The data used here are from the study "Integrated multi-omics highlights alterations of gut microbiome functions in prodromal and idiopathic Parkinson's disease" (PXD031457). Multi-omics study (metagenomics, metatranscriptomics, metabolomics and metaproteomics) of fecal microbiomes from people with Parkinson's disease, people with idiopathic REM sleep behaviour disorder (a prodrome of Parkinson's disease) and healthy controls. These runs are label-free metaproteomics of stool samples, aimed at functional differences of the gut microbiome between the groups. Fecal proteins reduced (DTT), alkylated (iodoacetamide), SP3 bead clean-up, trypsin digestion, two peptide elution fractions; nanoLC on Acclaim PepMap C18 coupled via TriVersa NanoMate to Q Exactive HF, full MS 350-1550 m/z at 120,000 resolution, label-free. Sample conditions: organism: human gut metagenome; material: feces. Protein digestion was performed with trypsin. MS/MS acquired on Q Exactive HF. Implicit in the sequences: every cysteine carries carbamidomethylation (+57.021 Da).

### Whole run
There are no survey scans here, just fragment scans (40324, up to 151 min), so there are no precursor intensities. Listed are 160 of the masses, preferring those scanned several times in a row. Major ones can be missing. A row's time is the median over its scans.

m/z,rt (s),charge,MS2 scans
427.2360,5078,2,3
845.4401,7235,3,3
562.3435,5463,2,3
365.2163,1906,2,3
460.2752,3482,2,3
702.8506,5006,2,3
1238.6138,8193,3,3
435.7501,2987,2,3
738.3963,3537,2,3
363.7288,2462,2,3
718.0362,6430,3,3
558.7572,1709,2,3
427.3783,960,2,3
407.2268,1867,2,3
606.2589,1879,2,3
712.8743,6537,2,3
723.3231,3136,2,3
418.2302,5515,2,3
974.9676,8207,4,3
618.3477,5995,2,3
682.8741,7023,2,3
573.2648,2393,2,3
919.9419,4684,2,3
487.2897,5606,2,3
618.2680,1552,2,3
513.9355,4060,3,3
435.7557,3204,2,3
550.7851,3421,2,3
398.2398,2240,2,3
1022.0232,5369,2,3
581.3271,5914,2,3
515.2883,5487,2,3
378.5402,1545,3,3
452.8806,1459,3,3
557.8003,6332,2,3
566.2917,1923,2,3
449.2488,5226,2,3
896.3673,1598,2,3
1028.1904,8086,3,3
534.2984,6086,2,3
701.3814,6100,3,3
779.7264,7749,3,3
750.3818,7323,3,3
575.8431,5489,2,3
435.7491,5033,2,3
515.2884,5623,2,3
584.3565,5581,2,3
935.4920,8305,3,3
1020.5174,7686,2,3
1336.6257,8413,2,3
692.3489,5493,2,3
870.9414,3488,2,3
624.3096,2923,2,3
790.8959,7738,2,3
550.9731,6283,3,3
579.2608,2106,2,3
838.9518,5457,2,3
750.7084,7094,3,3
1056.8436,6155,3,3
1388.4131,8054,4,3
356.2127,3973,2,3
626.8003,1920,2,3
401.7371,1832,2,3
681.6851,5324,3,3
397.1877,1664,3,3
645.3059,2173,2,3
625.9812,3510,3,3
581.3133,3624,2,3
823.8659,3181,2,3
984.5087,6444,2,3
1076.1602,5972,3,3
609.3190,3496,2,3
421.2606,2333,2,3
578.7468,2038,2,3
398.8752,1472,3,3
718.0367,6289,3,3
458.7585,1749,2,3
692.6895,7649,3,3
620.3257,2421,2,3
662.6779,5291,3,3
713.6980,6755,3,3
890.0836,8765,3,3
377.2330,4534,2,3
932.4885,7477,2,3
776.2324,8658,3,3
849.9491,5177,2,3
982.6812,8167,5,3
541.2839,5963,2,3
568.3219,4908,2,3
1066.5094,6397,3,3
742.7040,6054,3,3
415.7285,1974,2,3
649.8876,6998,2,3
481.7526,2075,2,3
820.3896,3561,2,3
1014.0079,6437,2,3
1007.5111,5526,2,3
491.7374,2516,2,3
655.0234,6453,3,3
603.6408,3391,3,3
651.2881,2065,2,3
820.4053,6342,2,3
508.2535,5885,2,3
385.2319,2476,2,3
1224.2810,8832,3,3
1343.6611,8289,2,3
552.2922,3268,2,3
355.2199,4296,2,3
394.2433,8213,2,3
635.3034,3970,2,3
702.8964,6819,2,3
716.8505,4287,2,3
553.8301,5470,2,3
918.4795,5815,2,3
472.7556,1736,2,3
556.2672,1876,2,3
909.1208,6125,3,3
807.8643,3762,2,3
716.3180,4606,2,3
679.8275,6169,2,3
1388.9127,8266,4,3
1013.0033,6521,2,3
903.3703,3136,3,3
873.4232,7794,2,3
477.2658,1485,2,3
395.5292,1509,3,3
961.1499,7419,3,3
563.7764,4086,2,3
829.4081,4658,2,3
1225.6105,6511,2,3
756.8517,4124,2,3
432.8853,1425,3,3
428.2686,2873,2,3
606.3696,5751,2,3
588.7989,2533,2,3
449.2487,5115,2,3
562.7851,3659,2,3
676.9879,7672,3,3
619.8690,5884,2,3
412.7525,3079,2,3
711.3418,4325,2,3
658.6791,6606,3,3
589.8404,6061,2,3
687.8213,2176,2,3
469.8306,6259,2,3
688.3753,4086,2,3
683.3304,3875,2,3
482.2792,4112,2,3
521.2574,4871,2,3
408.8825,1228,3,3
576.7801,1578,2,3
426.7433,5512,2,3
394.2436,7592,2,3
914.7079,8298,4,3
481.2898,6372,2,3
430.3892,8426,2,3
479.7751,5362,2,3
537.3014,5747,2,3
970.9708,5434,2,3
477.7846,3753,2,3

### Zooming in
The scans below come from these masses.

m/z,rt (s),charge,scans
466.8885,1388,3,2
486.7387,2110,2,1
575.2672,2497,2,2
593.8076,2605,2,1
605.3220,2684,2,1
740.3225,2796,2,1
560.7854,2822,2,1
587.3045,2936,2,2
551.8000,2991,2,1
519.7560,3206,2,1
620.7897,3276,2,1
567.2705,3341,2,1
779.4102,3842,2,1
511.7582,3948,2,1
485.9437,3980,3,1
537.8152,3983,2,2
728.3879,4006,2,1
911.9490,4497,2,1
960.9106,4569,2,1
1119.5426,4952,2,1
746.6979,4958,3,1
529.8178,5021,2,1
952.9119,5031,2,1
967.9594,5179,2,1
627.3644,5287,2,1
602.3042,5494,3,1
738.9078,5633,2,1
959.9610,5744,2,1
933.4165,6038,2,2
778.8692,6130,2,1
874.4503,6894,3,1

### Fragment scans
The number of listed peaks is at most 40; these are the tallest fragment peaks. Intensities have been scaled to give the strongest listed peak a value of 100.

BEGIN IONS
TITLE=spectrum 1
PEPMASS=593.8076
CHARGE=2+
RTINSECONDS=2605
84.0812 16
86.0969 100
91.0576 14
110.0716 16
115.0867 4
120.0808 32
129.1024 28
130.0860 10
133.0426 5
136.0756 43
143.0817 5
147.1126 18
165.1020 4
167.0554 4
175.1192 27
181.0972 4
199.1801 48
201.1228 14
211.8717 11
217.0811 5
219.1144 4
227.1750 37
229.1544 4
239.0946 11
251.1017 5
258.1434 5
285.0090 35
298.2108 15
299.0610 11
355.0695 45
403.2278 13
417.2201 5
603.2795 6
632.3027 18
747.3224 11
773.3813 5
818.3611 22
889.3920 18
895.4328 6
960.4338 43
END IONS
Ion assignments: 86.0969 = L/I immonium, 199.1801 = a2, 960.4338 = y9, 227.1750 = b2, 175.1192 = y1, 818.3611 = y7, 632.3027 = y5, 889.3920 = y8, 298.2108 = b3, 403.2278 = y3, 747.3224 = y6, 143.0817 = internal AA, 115.0867 = internal AA-CO
Ranked matches:
  LLAAADNDVER (confident)

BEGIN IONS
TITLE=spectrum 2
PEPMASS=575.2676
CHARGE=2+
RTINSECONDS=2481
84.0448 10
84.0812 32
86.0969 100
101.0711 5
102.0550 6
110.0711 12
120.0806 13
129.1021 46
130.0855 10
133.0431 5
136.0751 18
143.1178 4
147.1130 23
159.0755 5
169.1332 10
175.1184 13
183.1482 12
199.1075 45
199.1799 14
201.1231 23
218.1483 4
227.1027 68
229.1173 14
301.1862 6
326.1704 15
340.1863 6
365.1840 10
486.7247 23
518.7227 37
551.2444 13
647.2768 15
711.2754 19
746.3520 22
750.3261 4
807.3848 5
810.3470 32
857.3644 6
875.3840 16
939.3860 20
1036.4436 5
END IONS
Ion assignments: 86.0969 = L/I immonium, 227.1027 = internal PE, 129.1021 = y1-H2O, 199.1075 = internal PE-CO, 518.7227 = y9^2, 84.0812 = K-NH3 immonium, 810.3470 = y7, 486.7247 = y9-CH4SO^2, 147.1130 = y1, 201.1231 = y2-NH3, 746.3520 = y7-CH4SO, 939.3860 = y8, 711.2754 = y6, 875.3840 = y8-CH4SO, 326.1704 = internal PEV, 647.2768 = y6-CH4SO, 229.1173 = internal EV, 551.2444 = y5, 183.1482 = a2, 365.1840 = y3, 84.0448 = E-H2O immonium, 130.0855 = y1-NH3, 102.0550 = E immonium, 301.1862 = y3-CH4SO, 340.1863 = b3, 133.0431 = C(cam) immonium, 1036.4436 = y9, 218.1483 = y2
Ranked matches:
  IPEVCADM(+15.99)AK (confident)

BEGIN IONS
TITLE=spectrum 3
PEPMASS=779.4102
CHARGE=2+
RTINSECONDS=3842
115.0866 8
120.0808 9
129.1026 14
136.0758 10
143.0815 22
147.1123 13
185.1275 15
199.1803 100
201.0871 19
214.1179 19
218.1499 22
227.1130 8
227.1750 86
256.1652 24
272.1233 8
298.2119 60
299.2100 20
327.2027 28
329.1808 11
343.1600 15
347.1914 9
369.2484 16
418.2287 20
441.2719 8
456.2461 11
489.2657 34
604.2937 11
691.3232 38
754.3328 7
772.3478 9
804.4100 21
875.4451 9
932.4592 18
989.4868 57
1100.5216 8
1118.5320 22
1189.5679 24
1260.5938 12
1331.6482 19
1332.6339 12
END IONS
Ion assignments: 199.1803 = a2, 227.1750 = b2, 298.2119 = b3, 989.4868 = y11, 691.3232 = y7, 489.2657 = y5, 327.2027 = internal IAAA, 256.1652 = internal IAA, 1189.5679 = y13, 1118.5320 = y12, 218.1499 = y2, 143.0815 = internal AA, 804.4100 = y8, 299.2100 = b3 13C, 418.2287 = y4, 214.1179 = internal AAA, 201.0871 = internal AE, 1331.6482 = y15, 932.4592 = y10, 369.2484 = b4, 185.1275 = internal IA, 343.1600 = internal AAAE, 129.1026 = y1-H2O, 147.1123 = y1, 1332.6339 = y15 13C, 1260.5938 = y14, 329.1808 = y3-H2O, 604.2937 = y6, 347.1914 = y3, 875.4451 = y9, 115.0866 = internal AA-CO, 272.1233 = internal AAE, 1100.5216 = y12-H2O
Ranked matches:
  IIAAAEGGALSDAAEAK (confident)

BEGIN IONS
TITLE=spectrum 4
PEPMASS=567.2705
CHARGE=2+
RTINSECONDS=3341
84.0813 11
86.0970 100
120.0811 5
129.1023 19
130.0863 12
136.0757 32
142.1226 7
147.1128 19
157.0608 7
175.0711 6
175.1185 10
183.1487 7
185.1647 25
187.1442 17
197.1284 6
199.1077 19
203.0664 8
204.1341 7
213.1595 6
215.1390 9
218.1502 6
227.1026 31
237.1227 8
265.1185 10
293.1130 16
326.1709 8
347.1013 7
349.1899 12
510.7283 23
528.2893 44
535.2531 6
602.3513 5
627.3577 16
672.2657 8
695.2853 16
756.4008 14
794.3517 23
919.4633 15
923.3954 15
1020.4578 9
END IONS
Compared with scan 2, the neutral mass is about 15.99 Da lighter. Recurring here: that scan's y1 and y2. Shifted by that mass: that scan's y3 to 349.1899, y5 to 535.2531, y6 to 695.2853, y7 to 794.3517, y8 to 923.3954.
Ion assignments: 86.0970 = L/I immonium, 794.3517 = y7, 510.7283 = y9^2, 147.1128 = y1, 129.1023 = y1-H2O, 695.2853 = y6, 923.3954 = y8, 130.0863 = y1-NH3, 349.1899 = y3, 84.0813 = K-NH3 immonium, 1020.4578 = y9, 672.2657 = internal PEVCAD, 326.1709 = internal PEV, 183.1487 = a2, 347.1013 = internal CAD, 218.1502 = y2, 535.2531 = y5
Ranked matches:
  IPEVCADMAK (confident)

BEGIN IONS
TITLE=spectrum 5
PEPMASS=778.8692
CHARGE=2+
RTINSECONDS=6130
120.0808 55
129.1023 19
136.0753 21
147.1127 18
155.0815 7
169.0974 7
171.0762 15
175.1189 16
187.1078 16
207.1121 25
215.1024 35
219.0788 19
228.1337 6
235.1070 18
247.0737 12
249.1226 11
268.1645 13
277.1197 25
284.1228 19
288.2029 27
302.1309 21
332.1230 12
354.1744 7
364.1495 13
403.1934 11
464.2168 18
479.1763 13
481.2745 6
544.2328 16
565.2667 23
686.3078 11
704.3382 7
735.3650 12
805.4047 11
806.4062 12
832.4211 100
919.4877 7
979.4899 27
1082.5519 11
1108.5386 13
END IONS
Ion assignments: no assignments
Ranked matches: none found

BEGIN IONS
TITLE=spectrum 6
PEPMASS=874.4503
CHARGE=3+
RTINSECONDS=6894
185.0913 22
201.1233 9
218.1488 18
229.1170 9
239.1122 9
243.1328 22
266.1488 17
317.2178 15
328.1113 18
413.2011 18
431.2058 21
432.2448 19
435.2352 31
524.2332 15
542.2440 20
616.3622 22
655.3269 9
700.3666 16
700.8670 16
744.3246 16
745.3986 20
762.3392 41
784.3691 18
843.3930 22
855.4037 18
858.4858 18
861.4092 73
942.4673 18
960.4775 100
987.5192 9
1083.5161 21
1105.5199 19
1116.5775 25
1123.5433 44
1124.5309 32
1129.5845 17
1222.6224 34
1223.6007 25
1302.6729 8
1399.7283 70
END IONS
Ion assignments: 960.4775 = b9, 861.4092 = b8, 1399.7283 = y13, 1123.5433 = b10, 762.3392 = b7, 1222.6224 = b11, 1124.5309 = b10 13C, 435.2352 = b4, 1116.5775 = y10, 616.3622 = y6, 843.3930 = b8-H2O, 243.1328 = internal EL, 185.0913 = internal PS, 431.2058 = b8^2, 745.3986 = y7, 542.2440 = internal PSVEE, 432.2448 = y4, 1105.5199 = b10-H2O, 218.1488 = y2, 942.4673 = b9-H2O, 413.2011 = internal PSVE, 328.1113 = internal PDD, 858.4858 = y8, 744.3246 = b7-H2O, 700.8670 = y13^2 13C, 700.3666 = y13^2, 524.2332 = internal PVPDD, 317.2178 = y3, 201.1233 = y2-NH3, 987.5192 = y9, 655.3269 = internal PSVEEL, 239.1122 = b2, 229.1170 = internal VE, 1302.6729 = y12
Ranked matches:
  HTPVPDDVVYVPSVEELEALDVAK (confident)

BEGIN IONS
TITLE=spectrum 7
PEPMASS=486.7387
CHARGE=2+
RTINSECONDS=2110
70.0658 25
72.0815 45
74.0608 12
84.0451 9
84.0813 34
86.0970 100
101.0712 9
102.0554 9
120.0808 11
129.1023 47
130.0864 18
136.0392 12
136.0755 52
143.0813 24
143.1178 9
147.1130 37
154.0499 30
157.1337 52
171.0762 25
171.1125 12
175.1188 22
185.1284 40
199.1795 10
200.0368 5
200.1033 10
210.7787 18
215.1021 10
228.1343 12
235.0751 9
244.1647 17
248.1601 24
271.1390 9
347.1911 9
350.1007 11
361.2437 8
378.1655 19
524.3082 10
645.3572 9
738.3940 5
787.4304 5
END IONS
Ion assignments: 86.0970 = L/I immonium, 136.0755 = Y immonium, 129.1023 = y1-H2O, 72.0815 = V immonium, 147.1130 = y1, 84.0813 = K-NH3 immonium, 171.0762 = b2-CH4SO, 248.1601 = y2, 378.1655 = internal DVY, 130.0864 = y1-NH3, 74.0608 = T immonium, 350.1007 = b3, 524.3082 = y4, 235.0751 = b2, 361.2437 = y3, 738.3940 = y6
Ranked matches:
  SM(+15.99)DVYITK (confident)

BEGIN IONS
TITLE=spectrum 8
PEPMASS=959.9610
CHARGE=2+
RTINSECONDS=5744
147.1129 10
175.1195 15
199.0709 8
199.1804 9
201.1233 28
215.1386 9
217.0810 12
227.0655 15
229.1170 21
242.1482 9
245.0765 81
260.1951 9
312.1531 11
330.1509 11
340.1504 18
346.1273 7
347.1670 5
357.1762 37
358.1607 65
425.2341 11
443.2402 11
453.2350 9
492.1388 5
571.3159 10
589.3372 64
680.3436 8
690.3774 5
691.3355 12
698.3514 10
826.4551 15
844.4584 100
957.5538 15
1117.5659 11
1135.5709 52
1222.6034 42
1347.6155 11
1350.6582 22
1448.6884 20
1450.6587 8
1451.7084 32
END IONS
Ion assignments: 844.4584 = y8, 245.0765 = b2, 358.1607 = b3, 589.3372 = y5, 357.1762 = internal GTPT, 201.1233 = internal DL-CO, 229.1170 = internal DL, 1448.6884 = y13, 340.1504 = b3-H2O, 227.0655 = b2-H2O, 826.4551 = y8-H2O, 957.5538 = y9, 217.0810 = a2, 330.1509 = internal PTM, 1347.6155 = y12, 1117.5659 = y10, 571.3159 = y5-H2O, 147.1129 = y1, 260.1951 = y2, 215.1386 = internal IT, 453.2350 = b4-H2O, 690.3774 = y6, 492.1388 = internal TDDC
Ranked matches:
  EDLITDDCLPGTPTMLK (confident)

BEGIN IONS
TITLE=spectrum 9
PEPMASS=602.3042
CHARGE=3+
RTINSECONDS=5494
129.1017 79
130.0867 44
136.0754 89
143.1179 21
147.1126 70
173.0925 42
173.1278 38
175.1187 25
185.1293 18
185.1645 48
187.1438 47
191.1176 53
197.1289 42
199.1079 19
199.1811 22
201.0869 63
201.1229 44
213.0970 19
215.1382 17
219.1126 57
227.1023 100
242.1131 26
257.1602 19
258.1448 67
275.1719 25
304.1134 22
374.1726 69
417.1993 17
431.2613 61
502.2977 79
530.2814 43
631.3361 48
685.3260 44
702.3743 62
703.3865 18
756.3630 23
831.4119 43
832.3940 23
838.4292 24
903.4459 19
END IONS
Ion assignments: 227.1023 = internal PE, 129.1017 = y1-H2O, 502.2977 = y5, 147.1126 = y1, 374.1726 = internal PEF, 258.1448 = y2-NH3, 201.0869 = internal AE, 702.3743 = y7, 431.2613 = y4, 219.1126 = internal FA, 191.1176 = internal FA-CO, 631.3361 = y6, 130.0867 = y1-NH3, 201.1229 = b2, 530.2814 = b5, 831.4119 = y8, 173.0925 = internal AE-CO, 173.1278 = a2, 275.1719 = y2, 304.1134 = internal STD, 199.1079 = internal PE-CO, 903.4459 = b8, 257.1602 = y2-H2O, 703.3865 = y7 13C, 417.1993 = b4
Ranked matches:
  LSTDLPEFAEAEAGVQK (confident)

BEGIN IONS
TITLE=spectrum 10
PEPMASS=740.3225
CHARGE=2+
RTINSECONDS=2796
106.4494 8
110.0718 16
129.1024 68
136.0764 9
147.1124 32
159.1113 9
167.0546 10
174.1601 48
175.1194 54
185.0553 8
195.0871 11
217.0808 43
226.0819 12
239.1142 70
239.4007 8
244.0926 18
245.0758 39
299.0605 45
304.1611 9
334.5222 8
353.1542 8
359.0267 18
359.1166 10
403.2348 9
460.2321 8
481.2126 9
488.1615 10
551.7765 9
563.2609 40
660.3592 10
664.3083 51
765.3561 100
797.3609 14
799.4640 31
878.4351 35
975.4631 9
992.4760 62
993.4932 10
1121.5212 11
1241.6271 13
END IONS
Ion assignments: 765.3561 = y6, 992.4760 = y8, 175.1194 = y1, 664.3083 = y5, 217.0808 = a2, 563.2609 = y4, 245.0758 = b2, 878.4351 = y7, 244.0926 = internal EN, 226.0819 = internal EN-H2O, 1121.5212 = y9, 359.1166 = b3, 993.4932 = y8 13C, 488.1615 = b4, 975.4631 = y8-NH3, 304.1611 = y2, 403.2348 = y3
Ranked matches:
  DENENLTTCVER (confident)

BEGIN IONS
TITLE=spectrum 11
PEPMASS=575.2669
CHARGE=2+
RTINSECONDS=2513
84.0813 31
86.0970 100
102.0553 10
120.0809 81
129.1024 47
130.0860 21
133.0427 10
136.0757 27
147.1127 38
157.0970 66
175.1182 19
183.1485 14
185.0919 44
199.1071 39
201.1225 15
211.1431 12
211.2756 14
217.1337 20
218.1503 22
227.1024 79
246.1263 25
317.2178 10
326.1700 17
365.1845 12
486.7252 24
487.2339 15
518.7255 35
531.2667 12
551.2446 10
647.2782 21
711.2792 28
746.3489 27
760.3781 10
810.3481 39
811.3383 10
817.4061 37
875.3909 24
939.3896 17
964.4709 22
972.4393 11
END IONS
The same precursor as scan 2. Shared peaks include that scan's y1, y2, y3, y5, y6, y7, y8 and y9^2.
Ion assignments: 86.0970 = L/I immonium, 129.1024 = y1-H2O, 810.3481 = y7, 147.1127 = y1, 518.7255 = y9^2, 84.0813 = K-NH3 immonium, 711.2792 = y6, 746.3489 = y7-CH4SO, 875.3909 = y8-CH4SO, 486.7252 = y9-CH4SO^2, 218.1503 = y2, 130.0860 = y1-NH3, 647.2782 = y6-CH4SO, 939.3896 = y8, 326.1700 = internal PEV, 487.2339 = y9-CH4SO^2 13C, 201.1225 = y2-NH3, 183.1485 = a2, 365.1845 = y3, 211.1431 = b2, 972.4393 = y9-CH4SO, 102.0553 = E immonium, 133.0427 = C(cam) immonium, 811.3383 = y7 13C, 551.2446 = y5
Ranked matches:
  IPEVCADM(+15.99)AK (confident)

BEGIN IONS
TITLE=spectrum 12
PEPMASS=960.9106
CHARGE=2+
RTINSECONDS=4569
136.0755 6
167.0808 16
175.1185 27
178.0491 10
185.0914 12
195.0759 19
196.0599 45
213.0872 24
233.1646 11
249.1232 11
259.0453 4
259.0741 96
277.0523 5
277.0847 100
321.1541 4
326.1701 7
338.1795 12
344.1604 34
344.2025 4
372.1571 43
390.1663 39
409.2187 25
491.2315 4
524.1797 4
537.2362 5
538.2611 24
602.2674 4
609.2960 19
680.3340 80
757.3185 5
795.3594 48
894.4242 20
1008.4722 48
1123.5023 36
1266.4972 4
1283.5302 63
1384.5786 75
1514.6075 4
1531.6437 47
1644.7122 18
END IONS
Ion assignments: 277.0847 = b2, 259.0741 = b2-H2O, 680.3340 = y6, 1384.5786 = y12, 1283.5302 = y11, 1008.4722 = y9, 795.3594 = y7, 1531.6437 = y13, 372.1571 = b3-H2O, 390.1663 = b3, 1123.5023 = y10, 175.1185 = y1, 409.2187 = y3, 538.2611 = y4, 213.0872 = b2-CH4SO, 894.4242 = y8, 609.2960 = y5, 338.1795 = y2, 249.1232 = internal FT, 326.1701 = b3-CH4SO, 136.0755 = Y immonium, 537.2362 = b4, 757.3185 = y13-H2O^2, 321.1541 = y2-NH3, 524.1797 = internal FTCD, 1514.6075 = y13-NH3, 1266.4972 = y11-NH3
Ranked matches:
  EM(+15.99)IFTCDNVDAAEAYR (confident)

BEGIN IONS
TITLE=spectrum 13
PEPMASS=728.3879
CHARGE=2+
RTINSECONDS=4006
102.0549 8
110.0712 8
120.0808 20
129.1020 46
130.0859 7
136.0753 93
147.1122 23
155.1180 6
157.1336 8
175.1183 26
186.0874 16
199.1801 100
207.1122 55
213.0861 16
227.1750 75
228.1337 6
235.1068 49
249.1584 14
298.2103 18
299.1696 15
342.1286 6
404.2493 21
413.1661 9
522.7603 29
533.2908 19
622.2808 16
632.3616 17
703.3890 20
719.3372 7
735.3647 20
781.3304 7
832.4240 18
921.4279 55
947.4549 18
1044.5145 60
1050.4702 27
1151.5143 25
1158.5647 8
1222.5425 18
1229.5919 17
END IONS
Ion assignments: 199.1801 = a2, 227.1750 = b2, 1044.5145 = y10, 129.1020 = y1-H2O, 522.7603 = y10^2, 147.1122 = y1, 404.2493 = y4, 703.3890 = y7, 735.3647 = b7-H2O, 533.2908 = y5, 947.4549 = y9, 298.2103 = b3, 832.4240 = y8, 1229.5919 = y12, 632.3616 = y6, 186.0874 = internal AN, 213.0861 = internal PD, 299.1696 = internal LAN, 413.1661 = internal PDEA, 1158.5647 = y11, 102.0549 = E immonium, 130.0859 = y1-NH3, 342.1286 = internal PDE
Ranked matches:
  LLANPDEAVEGTVK (confident)

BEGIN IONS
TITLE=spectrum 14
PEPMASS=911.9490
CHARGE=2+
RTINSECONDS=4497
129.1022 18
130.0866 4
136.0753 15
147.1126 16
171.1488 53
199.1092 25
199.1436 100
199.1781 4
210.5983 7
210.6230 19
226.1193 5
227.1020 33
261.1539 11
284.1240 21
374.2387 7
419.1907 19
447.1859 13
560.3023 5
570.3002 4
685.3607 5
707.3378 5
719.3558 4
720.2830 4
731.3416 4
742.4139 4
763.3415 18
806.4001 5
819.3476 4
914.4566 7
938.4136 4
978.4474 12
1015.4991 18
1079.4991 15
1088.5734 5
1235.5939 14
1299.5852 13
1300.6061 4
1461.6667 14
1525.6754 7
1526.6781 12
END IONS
Ion assignments: 199.1436 = b2, 171.1488 = a2, 227.1020 = internal PE, 199.1092 = internal PE-CO, 284.1240 = internal PEG, 129.1022 = y1-H2O, 763.3415 = y14^2, 1015.4991 = y10-CH4SO, 147.1126 = y1, 136.0753 = Y immonium, 1079.4991 = y10, 1235.5939 = y12-CH4SO, 1461.6667 = y14-CH4SO, 1299.5852 = y12, 447.1859 = internal PEGY, 978.4474 = y9, 1526.6781 = y14 13C, 261.1539 = y2, 374.2387 = y3, 1525.6754 = y14, 914.4566 = y9-CH4SO, 560.3023 = y5, 806.4001 = y7, 707.3378 = y6, 130.0866 = y1-NH3, 731.3416 = y14-CH4SO^2, 742.4139 = y7-CH4SO, 1300.6061 = y12 13C
Ranked matches:
  VVVPEGYTGDVM(+15.99)GELNK (confident)

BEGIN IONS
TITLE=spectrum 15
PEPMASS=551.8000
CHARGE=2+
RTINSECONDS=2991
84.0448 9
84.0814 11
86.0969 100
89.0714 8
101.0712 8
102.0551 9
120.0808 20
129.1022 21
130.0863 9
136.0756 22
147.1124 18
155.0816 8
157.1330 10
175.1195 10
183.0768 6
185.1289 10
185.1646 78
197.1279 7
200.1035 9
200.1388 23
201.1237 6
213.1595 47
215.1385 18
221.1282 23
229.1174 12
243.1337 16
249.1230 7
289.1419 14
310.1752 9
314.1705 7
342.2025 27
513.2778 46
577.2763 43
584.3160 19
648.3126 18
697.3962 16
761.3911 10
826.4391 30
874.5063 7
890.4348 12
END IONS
Ion assignments: 86.0969 = L/I immonium, 185.1646 = a2, 213.1595 = b2, 513.2778 = y5-CH4SO, 577.2763 = y5, 826.4391 = y8-CH4SO, 342.2025 = b3, 584.3160 = y6-CH4SO, 215.1385 = internal EL-CO, 648.3126 = y6, 697.3962 = y7-CH4SO, 243.1337 = internal EL, 289.1419 = y5^2, 890.4348 = y8, 229.1174 = internal VE, 761.3911 = y7, 175.1195 = y1, 185.1289 = internal LA, 157.1330 = internal LA-CO, 84.0448 = E-H2O immonium, 102.0551 = E immonium, 155.0816 = internal PG, 314.1705 = internal ELA, 201.1237 = internal VE-CO
Ranked matches:
  LVELAPGM(+15.99)TR (fairly confident)

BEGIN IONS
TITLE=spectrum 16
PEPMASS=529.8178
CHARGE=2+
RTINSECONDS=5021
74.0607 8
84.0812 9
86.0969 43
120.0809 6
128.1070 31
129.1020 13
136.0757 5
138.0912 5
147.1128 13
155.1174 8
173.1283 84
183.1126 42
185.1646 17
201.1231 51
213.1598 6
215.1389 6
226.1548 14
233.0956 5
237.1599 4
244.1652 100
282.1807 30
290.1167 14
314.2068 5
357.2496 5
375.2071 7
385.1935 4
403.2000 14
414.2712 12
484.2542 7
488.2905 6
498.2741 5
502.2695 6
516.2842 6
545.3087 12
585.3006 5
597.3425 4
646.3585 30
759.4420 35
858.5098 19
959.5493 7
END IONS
Ion assignments: 244.1652 = y2, 173.1283 = a2, 201.1231 = b2, 86.0969 = L/I immonium, 183.1126 = b2-H2O, 759.4420 = y7, 282.1807 = b3-H2O, 646.3585 = y6, 858.5098 = y8, 185.1646 = internal VL-CO, 226.1548 = y2-H2O, 290.1167 = internal TMG, 403.2000 = internal LTMG, 129.1020 = y1-H2O, 147.1128 = y1, 545.3087 = y5, 414.2712 = y4, 84.0812 = K-NH3 immonium, 74.0607 = T immonium, 959.5493 = y9, 215.1389 = internal LT, 213.1598 = internal VL, 357.2496 = y3, 314.2068 = internal TVL, 233.0956 = internal TM
Ranked matches:
  VTVLTMGLPK (confident)

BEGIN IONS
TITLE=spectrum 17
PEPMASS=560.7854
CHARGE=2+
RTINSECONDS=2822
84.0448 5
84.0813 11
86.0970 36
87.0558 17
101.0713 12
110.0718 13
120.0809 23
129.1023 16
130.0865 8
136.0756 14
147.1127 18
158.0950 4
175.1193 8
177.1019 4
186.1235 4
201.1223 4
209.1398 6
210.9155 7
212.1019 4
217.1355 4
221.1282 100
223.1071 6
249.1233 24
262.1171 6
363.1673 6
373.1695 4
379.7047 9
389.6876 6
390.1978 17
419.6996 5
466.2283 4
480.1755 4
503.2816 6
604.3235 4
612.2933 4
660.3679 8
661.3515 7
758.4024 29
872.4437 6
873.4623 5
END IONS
Ion assignments: 221.1282 = a2, 86.0970 = L/I immonium, 758.4024 = y7, 249.1233 = b2, 120.0809 = F immonium, 147.1127 = y1, 87.0558 = N immonium, 390.1978 = y3, 129.1023 = y1-H2O, 84.0813 = K-NH3 immonium, 379.7047 = y7^2, 130.0865 = y1-NH3, 661.3515 = y6, 363.1673 = b3, 262.1171 = internal FN, 503.2816 = y4, 872.4437 = y8, 84.0448 = E-H2O immonium, 612.2933 = internal PGTINE, 604.3235 = y5, 373.1695 = y3-NH3, 212.1019 = internal NP
Ranked matches:
  TFNPGTINEK (confident)

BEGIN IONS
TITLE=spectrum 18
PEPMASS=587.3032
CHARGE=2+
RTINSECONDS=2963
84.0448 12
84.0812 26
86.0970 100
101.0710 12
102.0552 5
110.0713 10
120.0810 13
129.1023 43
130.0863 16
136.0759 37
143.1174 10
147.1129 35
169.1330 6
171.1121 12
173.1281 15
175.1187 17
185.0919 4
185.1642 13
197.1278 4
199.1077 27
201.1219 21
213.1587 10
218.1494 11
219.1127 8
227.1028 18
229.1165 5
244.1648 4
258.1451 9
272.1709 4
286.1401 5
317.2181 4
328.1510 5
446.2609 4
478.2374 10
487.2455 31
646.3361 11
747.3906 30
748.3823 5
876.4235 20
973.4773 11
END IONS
Ion assignments: 86.0970 = L/I immonium, 129.1023 = y1-H2O, 147.1129 = y1, 487.2455 = y9^2, 747.3906 = y7, 199.1077 = internal PE-CO, 84.0812 = K-NH3 immonium, 201.1219 = b2, 876.4235 = y8, 227.1028 = internal PE, 130.0863 = y1-NH3, 173.1281 = a2, 84.0448 = E-H2O immonium, 171.1121 = internal VA, 218.1494 = y2, 646.3361 = y6, 973.4773 = y9, 478.2374 = y9-H2O^2, 143.1174 = internal VA-CO, 102.0552 = E immonium, 328.1510 = internal PET, 229.1165 = internal EV, 748.3823 = y7 13C, 185.0919 = internal SP, 317.2181 = y3, 446.2609 = y4
Ranked matches:
  LSPETAEEVAK (confident)

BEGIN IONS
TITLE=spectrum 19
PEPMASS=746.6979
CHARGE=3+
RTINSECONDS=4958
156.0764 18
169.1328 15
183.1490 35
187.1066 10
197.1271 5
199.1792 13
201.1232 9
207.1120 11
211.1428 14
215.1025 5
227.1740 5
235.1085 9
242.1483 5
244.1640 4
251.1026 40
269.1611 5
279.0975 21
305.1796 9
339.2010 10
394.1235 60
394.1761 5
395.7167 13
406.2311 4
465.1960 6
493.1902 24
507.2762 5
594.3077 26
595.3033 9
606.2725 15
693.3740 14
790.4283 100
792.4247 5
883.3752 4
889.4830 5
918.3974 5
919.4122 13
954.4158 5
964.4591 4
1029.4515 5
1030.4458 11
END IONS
Ion assignments: 790.4283 = y8, 394.1235 = b3, 251.1026 = a2, 594.3077 = y6, 493.1902 = b4, 279.0975 = b2, 169.1328 = internal VP-CO, 606.2725 = b5, 693.3740 = y7, 199.1792 = internal LI-CO, 395.7167 = y8^2, 187.1066 = internal VS, 595.3033 = y6 13C, 305.1796 = y3, 201.1232 = y2-NH3, 465.1960 = a4, 215.1025 = internal DV, 227.1740 = internal LI, 507.2762 = y5, 197.1271 = internal VP, 406.2311 = y4
Ranked matches:
  DYDVLIEGNTDNVPVSTTSAK (confident)

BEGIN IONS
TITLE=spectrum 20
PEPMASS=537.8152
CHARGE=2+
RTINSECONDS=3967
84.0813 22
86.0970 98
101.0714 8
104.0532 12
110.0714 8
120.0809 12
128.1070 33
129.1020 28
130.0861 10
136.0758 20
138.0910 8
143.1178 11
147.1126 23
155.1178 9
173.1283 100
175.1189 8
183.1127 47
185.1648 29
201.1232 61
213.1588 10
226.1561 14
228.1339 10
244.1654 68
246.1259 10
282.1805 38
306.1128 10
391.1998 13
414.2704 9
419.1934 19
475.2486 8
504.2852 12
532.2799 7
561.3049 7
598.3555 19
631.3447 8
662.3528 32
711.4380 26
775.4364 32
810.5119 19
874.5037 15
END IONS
Relative to scan 16, this peptide measures about 15.99 Da heavier. Shared peaks include scan 16's b2, y1, y2 and y4. Moved by the same mass: scan 16's y5 to 561.3049, y6 to 662.3528, y7 to 775.4364, y8 to 874.5037.
Ion assignments: 173.1283 = a2, 86.0970 = L/I immonium, 244.1654 = y2, 201.1232 = b2, 183.1127 = b2-H2O, 282.1805 = b3-H2O, 775.4364 = y7, 662.3528 = y6, 185.1648 = internal VL-CO, 129.1020 = y1-H2O, 711.4380 = y7-CH4SO, 147.1126 = y1, 84.0813 = K-NH3 immonium, 598.3555 = y6-CH4SO, 419.1934 = internal LTM(+15.99)G, 810.5119 = y8-CH4SO, 874.5037 = y8, 226.1561 = y2-H2O, 104.0532 = M immonium, 213.1588 = internal VL, 306.1128 = internal TM(+15.99)G, 130.0861 = y1-NH3, 414.2704 = y4, 561.3049 = y5
Ranked matches:
  VTVLTM(+15.99)GLPK (confident)

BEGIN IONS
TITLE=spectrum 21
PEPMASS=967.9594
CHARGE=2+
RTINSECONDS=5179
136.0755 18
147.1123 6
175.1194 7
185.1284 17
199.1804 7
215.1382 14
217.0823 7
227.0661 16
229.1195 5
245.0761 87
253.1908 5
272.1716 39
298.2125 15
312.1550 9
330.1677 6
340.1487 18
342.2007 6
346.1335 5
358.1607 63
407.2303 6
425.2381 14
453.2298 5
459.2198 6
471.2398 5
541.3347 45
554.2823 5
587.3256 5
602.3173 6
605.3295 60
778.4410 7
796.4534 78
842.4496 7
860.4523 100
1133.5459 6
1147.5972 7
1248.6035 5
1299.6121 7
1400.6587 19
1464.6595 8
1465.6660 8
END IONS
Against scan 8, the neutral mass is about 16.00 Da heavier. Recurring here: scan 8's b2, b3 and y1. Shifted by that mass: that scan's y5 to 605.3295, y8 to 860.4523, y13 to 1464.6595.
Ion assignments: 860.4523 = y8, 245.0761 = b2, 796.4534 = y8-CH4SO, 358.1607 = b3, 605.3295 = y5, 541.3347 = y5-CH4SO, 1400.6587 = y13-CH4SO, 340.1487 = b3-H2O, 227.0661 = b2-H2O, 215.1382 = internal IT, 1465.6660 = y13 13C, 1464.6595 = y13, 842.4496 = y8-H2O, 217.0823 = a2, 1299.6121 = y12-CH4SO, 342.2007 = internal DLI, 147.1123 = y1, 330.1677 = a3, 407.2303 = y3, 459.2198 = internal PTM(+15.99)L, 229.1195 = internal DL, 587.3256 = y5-H2O, 554.2823 = b5-H2O, 453.2298 = b4-H2O, 471.2398 = b4, 1248.6035 = y11
Ranked matches:
  EDLITDDCLPGTPTM(+15.99)LK (confident)

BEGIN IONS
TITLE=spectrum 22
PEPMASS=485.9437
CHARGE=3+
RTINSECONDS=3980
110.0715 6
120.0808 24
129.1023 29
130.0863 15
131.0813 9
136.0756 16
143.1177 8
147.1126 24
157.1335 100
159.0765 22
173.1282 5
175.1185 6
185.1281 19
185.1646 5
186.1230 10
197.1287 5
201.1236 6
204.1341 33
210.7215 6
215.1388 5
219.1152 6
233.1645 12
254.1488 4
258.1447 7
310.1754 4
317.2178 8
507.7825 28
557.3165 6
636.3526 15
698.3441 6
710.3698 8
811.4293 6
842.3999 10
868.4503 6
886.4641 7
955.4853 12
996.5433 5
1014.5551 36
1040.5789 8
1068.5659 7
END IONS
Ion assignments: 157.1335 = a2, 1014.5551 = y9, 204.1341 = y2, 129.1023 = y1-H2O, 507.7825 = y9^2, 147.1126 = y1, 159.0765 = internal SA, 185.1281 = b2, 130.0863 = y1-NH3, 636.3526 = y12^2, 186.1230 = y2-H2O, 131.0813 = internal SA-CO, 317.2178 = y3, 258.1447 = internal SAV, 557.3165 = y10^2, 698.3441 = internal PSRDEL, 201.1236 = internal IS, 173.1282 = internal IS-CO, 197.1287 = internal VP, 996.5433 = y9-H2O, 254.1488 = b3-H2O
Ranked matches:
  AISAVPSRDELLGK (fairly confident)

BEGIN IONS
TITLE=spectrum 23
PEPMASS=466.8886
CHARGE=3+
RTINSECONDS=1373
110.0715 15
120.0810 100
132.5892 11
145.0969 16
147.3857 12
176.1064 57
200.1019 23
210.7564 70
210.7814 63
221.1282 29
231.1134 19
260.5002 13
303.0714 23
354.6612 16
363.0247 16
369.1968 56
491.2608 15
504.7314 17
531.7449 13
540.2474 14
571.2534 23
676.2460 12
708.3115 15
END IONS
Ion assignments: 120.0810 = F immonium, 369.1968 = y3, 221.1282 = a2, 200.1019 = internal AAG, 571.2534 = y5, 231.1134 = b2-H2O, 504.7314 = y10^2, 354.6612 = y6^2, 708.3115 = y6, 110.0715 = H immonium, 540.2474 = y11^2
Ranked matches:
  FTAAGAATHSDHGR (fairly confident)

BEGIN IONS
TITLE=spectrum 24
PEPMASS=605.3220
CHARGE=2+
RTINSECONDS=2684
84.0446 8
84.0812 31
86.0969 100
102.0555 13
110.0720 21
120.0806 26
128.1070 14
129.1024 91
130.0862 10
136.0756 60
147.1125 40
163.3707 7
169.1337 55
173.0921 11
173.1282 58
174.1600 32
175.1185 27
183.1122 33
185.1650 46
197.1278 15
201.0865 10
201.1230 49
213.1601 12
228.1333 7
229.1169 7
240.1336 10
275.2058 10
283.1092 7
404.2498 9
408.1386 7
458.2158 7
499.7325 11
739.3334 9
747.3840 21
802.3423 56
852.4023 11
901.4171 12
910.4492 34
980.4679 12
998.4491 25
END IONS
Ion assignments: 129.1024 = y1-H2O, 136.0756 = Y immonium, 173.1282 = a2, 201.1230 = b2, 147.1125 = y1, 910.4492 = y7, 183.1122 = b2-H2O, 84.0812 = K-NH3 immonium, 747.3840 = y6, 102.0555 = E immonium, 275.2058 = y2, 130.0862 = y1-NH3, 404.2498 = y3, 84.0446 = E-H2O immonium, 408.1386 = internal YDE
Ranked matches:
  VTVYDEVEKK (confident)

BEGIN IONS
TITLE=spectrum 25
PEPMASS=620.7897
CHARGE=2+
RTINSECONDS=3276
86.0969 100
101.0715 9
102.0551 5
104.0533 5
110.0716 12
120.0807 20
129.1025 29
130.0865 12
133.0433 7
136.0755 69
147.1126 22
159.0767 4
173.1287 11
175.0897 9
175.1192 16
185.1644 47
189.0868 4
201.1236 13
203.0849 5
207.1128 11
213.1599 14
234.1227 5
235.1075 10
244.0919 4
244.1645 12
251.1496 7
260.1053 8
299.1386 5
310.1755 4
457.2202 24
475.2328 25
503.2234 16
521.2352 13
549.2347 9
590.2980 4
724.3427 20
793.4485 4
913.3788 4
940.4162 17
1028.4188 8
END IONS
Ion assignments: 86.0969 = L/I immonium, 136.0755 = Y immonium, 185.1644 = a2, 129.1025 = y1-H2O, 147.1126 = y1, 213.1599 = b2, 130.0865 = y1-NH3, 244.1645 = y2, 1028.4188 = y8, 133.0433 = C(cam) immonium, 104.0533 = M immonium, 590.2980 = y5, 310.1755 = b3-H2O, 913.3788 = y7
Ranked matches:
  LVDYCMNTPK (confident)

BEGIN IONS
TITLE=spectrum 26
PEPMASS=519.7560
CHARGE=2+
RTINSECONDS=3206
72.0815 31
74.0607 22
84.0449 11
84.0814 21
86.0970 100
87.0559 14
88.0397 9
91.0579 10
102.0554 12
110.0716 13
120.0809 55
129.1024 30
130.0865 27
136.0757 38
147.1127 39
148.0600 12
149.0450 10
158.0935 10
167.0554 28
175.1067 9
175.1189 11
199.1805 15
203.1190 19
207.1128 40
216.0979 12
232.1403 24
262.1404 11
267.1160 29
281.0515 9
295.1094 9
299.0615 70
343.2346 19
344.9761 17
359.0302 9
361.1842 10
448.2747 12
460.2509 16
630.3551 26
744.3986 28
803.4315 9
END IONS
Ion assignments: 86.0970 = L/I immonium, 120.0809 = F immonium, 72.0815 = V immonium, 267.1160 = a2, 744.3986 = y7, 630.3551 = y6, 232.1403 = y2, 460.2509 = y4, 87.0559 = N immonium, 102.0554 = E immonium, 84.0449 = E-H2O immonium, 175.1189 = y1, 361.1842 = y3, 158.0935 = y1-NH3, 295.1094 = b2
Ranked matches:
  M(+15.99)FNGLVEGR (confident)

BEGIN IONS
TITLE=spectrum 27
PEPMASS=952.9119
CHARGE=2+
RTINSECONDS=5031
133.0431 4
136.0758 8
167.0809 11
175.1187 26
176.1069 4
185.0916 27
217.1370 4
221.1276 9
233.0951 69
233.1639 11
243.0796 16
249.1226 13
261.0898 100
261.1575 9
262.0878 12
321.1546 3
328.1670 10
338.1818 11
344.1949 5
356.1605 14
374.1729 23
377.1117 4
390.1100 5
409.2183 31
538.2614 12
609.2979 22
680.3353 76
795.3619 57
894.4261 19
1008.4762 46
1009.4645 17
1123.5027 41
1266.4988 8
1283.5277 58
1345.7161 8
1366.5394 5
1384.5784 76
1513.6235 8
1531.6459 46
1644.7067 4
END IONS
Against scan 12, this peptide measures about 16.00 Da lighter. The peaks in common include that scan's y6, y7, y8, y9, y10, y11, y12 and y13. Moved by the same mass: scan 12's b2 to 261.0898, b3 to 374.1729.
Ion assignments: 261.0898 = b2, 680.3353 = y6, 1384.5784 = y12, 233.0951 = a2, 1283.5277 = y11, 795.3619 = y7, 1531.6459 = y13, 1008.4762 = y9, 1123.5027 = y10, 409.2183 = y3, 175.1187 = y1, 374.1729 = b3, 609.2979 = y5, 894.4261 = y8, 1009.4645 = y9 13C, 243.0796 = b2-H2O, 356.1605 = b3-H2O, 249.1226 = internal FT, 538.2614 = y4, 262.0878 = internal TC, 338.1818 = y2, 233.1639 = internal IF-CO, 221.1276 = internal FT-CO, 261.1575 = internal IF, 136.0758 = Y immonium, 1266.4988 = y11-NH3, 1513.6235 = y13-H2O, 390.1100 = internal CDN, 133.0431 = C(cam) immonium, 377.1117 = internal TCD, 321.1546 = y2-NH3
Ranked matches:
  EMIFTCDNVDAAEAYR (confident)

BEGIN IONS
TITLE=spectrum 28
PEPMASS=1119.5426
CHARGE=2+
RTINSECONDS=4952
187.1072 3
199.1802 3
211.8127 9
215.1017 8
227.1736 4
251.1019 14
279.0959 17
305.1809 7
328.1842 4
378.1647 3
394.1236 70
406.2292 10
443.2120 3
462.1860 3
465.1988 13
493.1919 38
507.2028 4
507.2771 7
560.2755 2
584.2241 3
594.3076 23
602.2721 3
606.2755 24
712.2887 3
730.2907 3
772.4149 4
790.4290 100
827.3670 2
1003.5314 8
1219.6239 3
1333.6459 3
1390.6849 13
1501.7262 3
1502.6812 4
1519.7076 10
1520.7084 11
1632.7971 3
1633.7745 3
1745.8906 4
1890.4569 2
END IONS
Same neutral mass as scan 19, in a different charge state and at about the same time. The peaks in common include scan 19's b3, b4, b5, y3, y4, y5, y6 and y8.
Ion assignments: 790.4290 = y8, 394.1236 = b3, 493.1919 = b4, 606.2755 = b5, 594.3076 = y6, 279.0959 = b2, 251.1019 = a2, 1390.6849 = y14, 465.1988 = a4, 1520.7084 = y15 13C, 1519.7076 = y15, 406.2292 = y4, 1003.5314 = y10, 215.1017 = internal DV, 507.2771 = y5, 305.1809 = y3, 772.4149 = y8-H2O, 227.1736 = internal LI, 1502.6812 = y15-NH3, 1745.8906 = y17, 328.1842 = internal DVL, 378.1647 = internal YDV, 1633.7745 = y16 13C, 199.1802 = internal LI-CO, 1219.6239 = y12, 1333.6459 = y13, 187.1072 = internal VS, 1632.7971 = y16, 1501.7262 = y15-H2O
Ranked matches:
  DYDVLIEGNTDNVPVSTTSAK (confident)

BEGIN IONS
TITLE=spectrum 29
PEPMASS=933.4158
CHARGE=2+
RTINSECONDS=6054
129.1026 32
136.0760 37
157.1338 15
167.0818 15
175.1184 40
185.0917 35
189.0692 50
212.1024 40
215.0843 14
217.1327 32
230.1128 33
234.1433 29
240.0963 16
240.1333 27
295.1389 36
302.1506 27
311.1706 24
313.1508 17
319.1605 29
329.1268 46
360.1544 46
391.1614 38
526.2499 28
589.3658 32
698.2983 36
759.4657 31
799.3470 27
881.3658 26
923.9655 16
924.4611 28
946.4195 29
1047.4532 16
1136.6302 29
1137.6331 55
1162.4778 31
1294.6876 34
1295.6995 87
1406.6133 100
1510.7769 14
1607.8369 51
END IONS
Ion assignments: 1406.6133 = y12, 189.0692 = b2, 360.1544 = internal PFD, 136.0760 = Y immonium, 698.2983 = y6, 129.1026 = y1-H2O, 1162.4778 = y10, 946.4195 = y8, 234.1433 = y2, 526.2499 = y4, 302.1506 = b3, 799.3470 = y7, 1047.4532 = y9
Ranked matches:
  MGLSAPFDTFTGDYESK (confident)

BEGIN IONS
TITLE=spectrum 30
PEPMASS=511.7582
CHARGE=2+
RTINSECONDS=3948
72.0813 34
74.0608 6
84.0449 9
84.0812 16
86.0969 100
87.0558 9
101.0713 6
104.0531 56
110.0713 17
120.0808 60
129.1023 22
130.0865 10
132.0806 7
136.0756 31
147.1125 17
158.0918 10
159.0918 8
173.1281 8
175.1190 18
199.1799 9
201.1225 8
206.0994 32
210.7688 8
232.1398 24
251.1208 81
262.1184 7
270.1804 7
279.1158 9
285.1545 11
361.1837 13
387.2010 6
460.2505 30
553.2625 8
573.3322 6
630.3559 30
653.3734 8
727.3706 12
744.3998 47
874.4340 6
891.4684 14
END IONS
Relative to scan 26, this peptide measures about 16.00 Da lighter. The peaks in common include that scan's y1, y2, y3, y4, y6 and y7. Moved by the same mass: scan 26's b2 to 279.1158.
Ion assignments: 86.0969 = L/I immonium, 251.1208 = a2, 120.0808 = F immonium, 104.0531 = M immonium, 744.3998 = y7, 72.0813 = V immonium, 630.3559 = y6, 460.2505 = y4, 232.1398 = y2, 175.1190 = y1, 891.4684 = y8, 361.1837 = y3, 727.3706 = y7-NH3, 285.1545 = internal NGL, 158.0918 = y1-NH3, 84.0449 = E-H2O immonium, 87.0558 = N immonium, 279.1158 = b2, 262.1184 = internal FN, 270.1804 = internal GLV, 573.3322 = y5, 874.4340 = y8-NH3
Ranked matches:
  MFNGLVEGR (confident)

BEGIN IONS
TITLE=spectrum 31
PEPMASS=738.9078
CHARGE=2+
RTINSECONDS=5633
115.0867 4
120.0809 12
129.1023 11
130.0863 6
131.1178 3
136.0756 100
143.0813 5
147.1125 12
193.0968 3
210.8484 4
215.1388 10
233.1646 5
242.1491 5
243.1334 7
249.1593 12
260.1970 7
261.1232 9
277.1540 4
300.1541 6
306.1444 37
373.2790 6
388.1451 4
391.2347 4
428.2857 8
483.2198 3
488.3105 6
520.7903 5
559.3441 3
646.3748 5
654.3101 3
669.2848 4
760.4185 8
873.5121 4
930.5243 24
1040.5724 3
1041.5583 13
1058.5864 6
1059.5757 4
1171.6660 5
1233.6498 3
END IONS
Ion assignments: no assignments
Ranked matches: none found

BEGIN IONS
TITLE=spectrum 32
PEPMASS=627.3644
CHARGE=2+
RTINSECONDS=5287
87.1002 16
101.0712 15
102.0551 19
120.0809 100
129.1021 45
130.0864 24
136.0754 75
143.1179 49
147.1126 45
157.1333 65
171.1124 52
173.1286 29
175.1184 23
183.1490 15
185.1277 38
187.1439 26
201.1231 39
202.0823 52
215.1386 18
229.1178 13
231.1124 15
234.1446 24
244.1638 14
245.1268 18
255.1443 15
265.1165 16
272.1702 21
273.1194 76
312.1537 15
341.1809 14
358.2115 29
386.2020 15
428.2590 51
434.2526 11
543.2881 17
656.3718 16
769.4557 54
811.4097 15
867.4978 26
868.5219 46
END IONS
Ion assignments: 273.1194 = b3, 769.4557 = y7, 202.0823 = b2, 428.2590 = y4, 868.5219 = y8, 358.2115 = a4, 175.1184 = y1, 272.1702 = y2, 245.1268 = a3, 543.2881 = y5, 656.3718 = y6, 386.2020 = b4, 255.1443 = y2-NH3
Ranked matches:
  SNALVLIDGVPR (confident)

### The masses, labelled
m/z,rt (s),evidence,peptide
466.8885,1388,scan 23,FTAAGAATHSDHGR
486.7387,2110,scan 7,SM(+15.99)DVYITK
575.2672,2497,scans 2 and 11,IPEVCADM(+15.99)AK
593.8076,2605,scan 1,LLAAADNDVER
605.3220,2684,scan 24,VTVYDEVEKK
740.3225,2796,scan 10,DENENLTTCVER
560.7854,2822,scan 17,TFNPGTINEK
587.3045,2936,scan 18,LSPETAEEVAK
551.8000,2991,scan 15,LVELAPGM(+15.99)TR
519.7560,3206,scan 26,M(+15.99)FNGLVEGR
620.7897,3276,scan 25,LVDYCMNTPK
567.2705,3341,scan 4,IPEVCADMAK
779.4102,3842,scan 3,IIAAAEGGALSDAAEAK
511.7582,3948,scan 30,MFNGLVEGR
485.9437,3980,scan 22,AISAVPSRDELLGK
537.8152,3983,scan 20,VTVLTM(+15.99)GLPK
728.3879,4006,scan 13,LLANPDEAVEGTVK
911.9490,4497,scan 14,VVVPEGYTGDVM(+15.99)GELNK
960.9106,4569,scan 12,EM(+15.99)IFTCDNVDAAEAYR
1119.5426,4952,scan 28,DYDVLIEGNTDNVPVSTTSAK
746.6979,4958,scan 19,DYDVLIEGNTDNVPVSTTSAK
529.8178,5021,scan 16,VTVLTMGLPK
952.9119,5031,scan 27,EMIFTCDNVDAAEAYR
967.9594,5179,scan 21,EDLITDDCLPGTPTM(+15.99)LK
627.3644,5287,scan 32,SNALVLIDGVPR
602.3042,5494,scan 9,LSTDLPEFAEAEAGVQK
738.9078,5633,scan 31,unknown
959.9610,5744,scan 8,EDLITDDCLPGTPTMLK
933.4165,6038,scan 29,MGLSAPFDTFTGDYESK
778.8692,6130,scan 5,unknown
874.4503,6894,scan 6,HTPVPDDVVYVPSVEELEALDVAK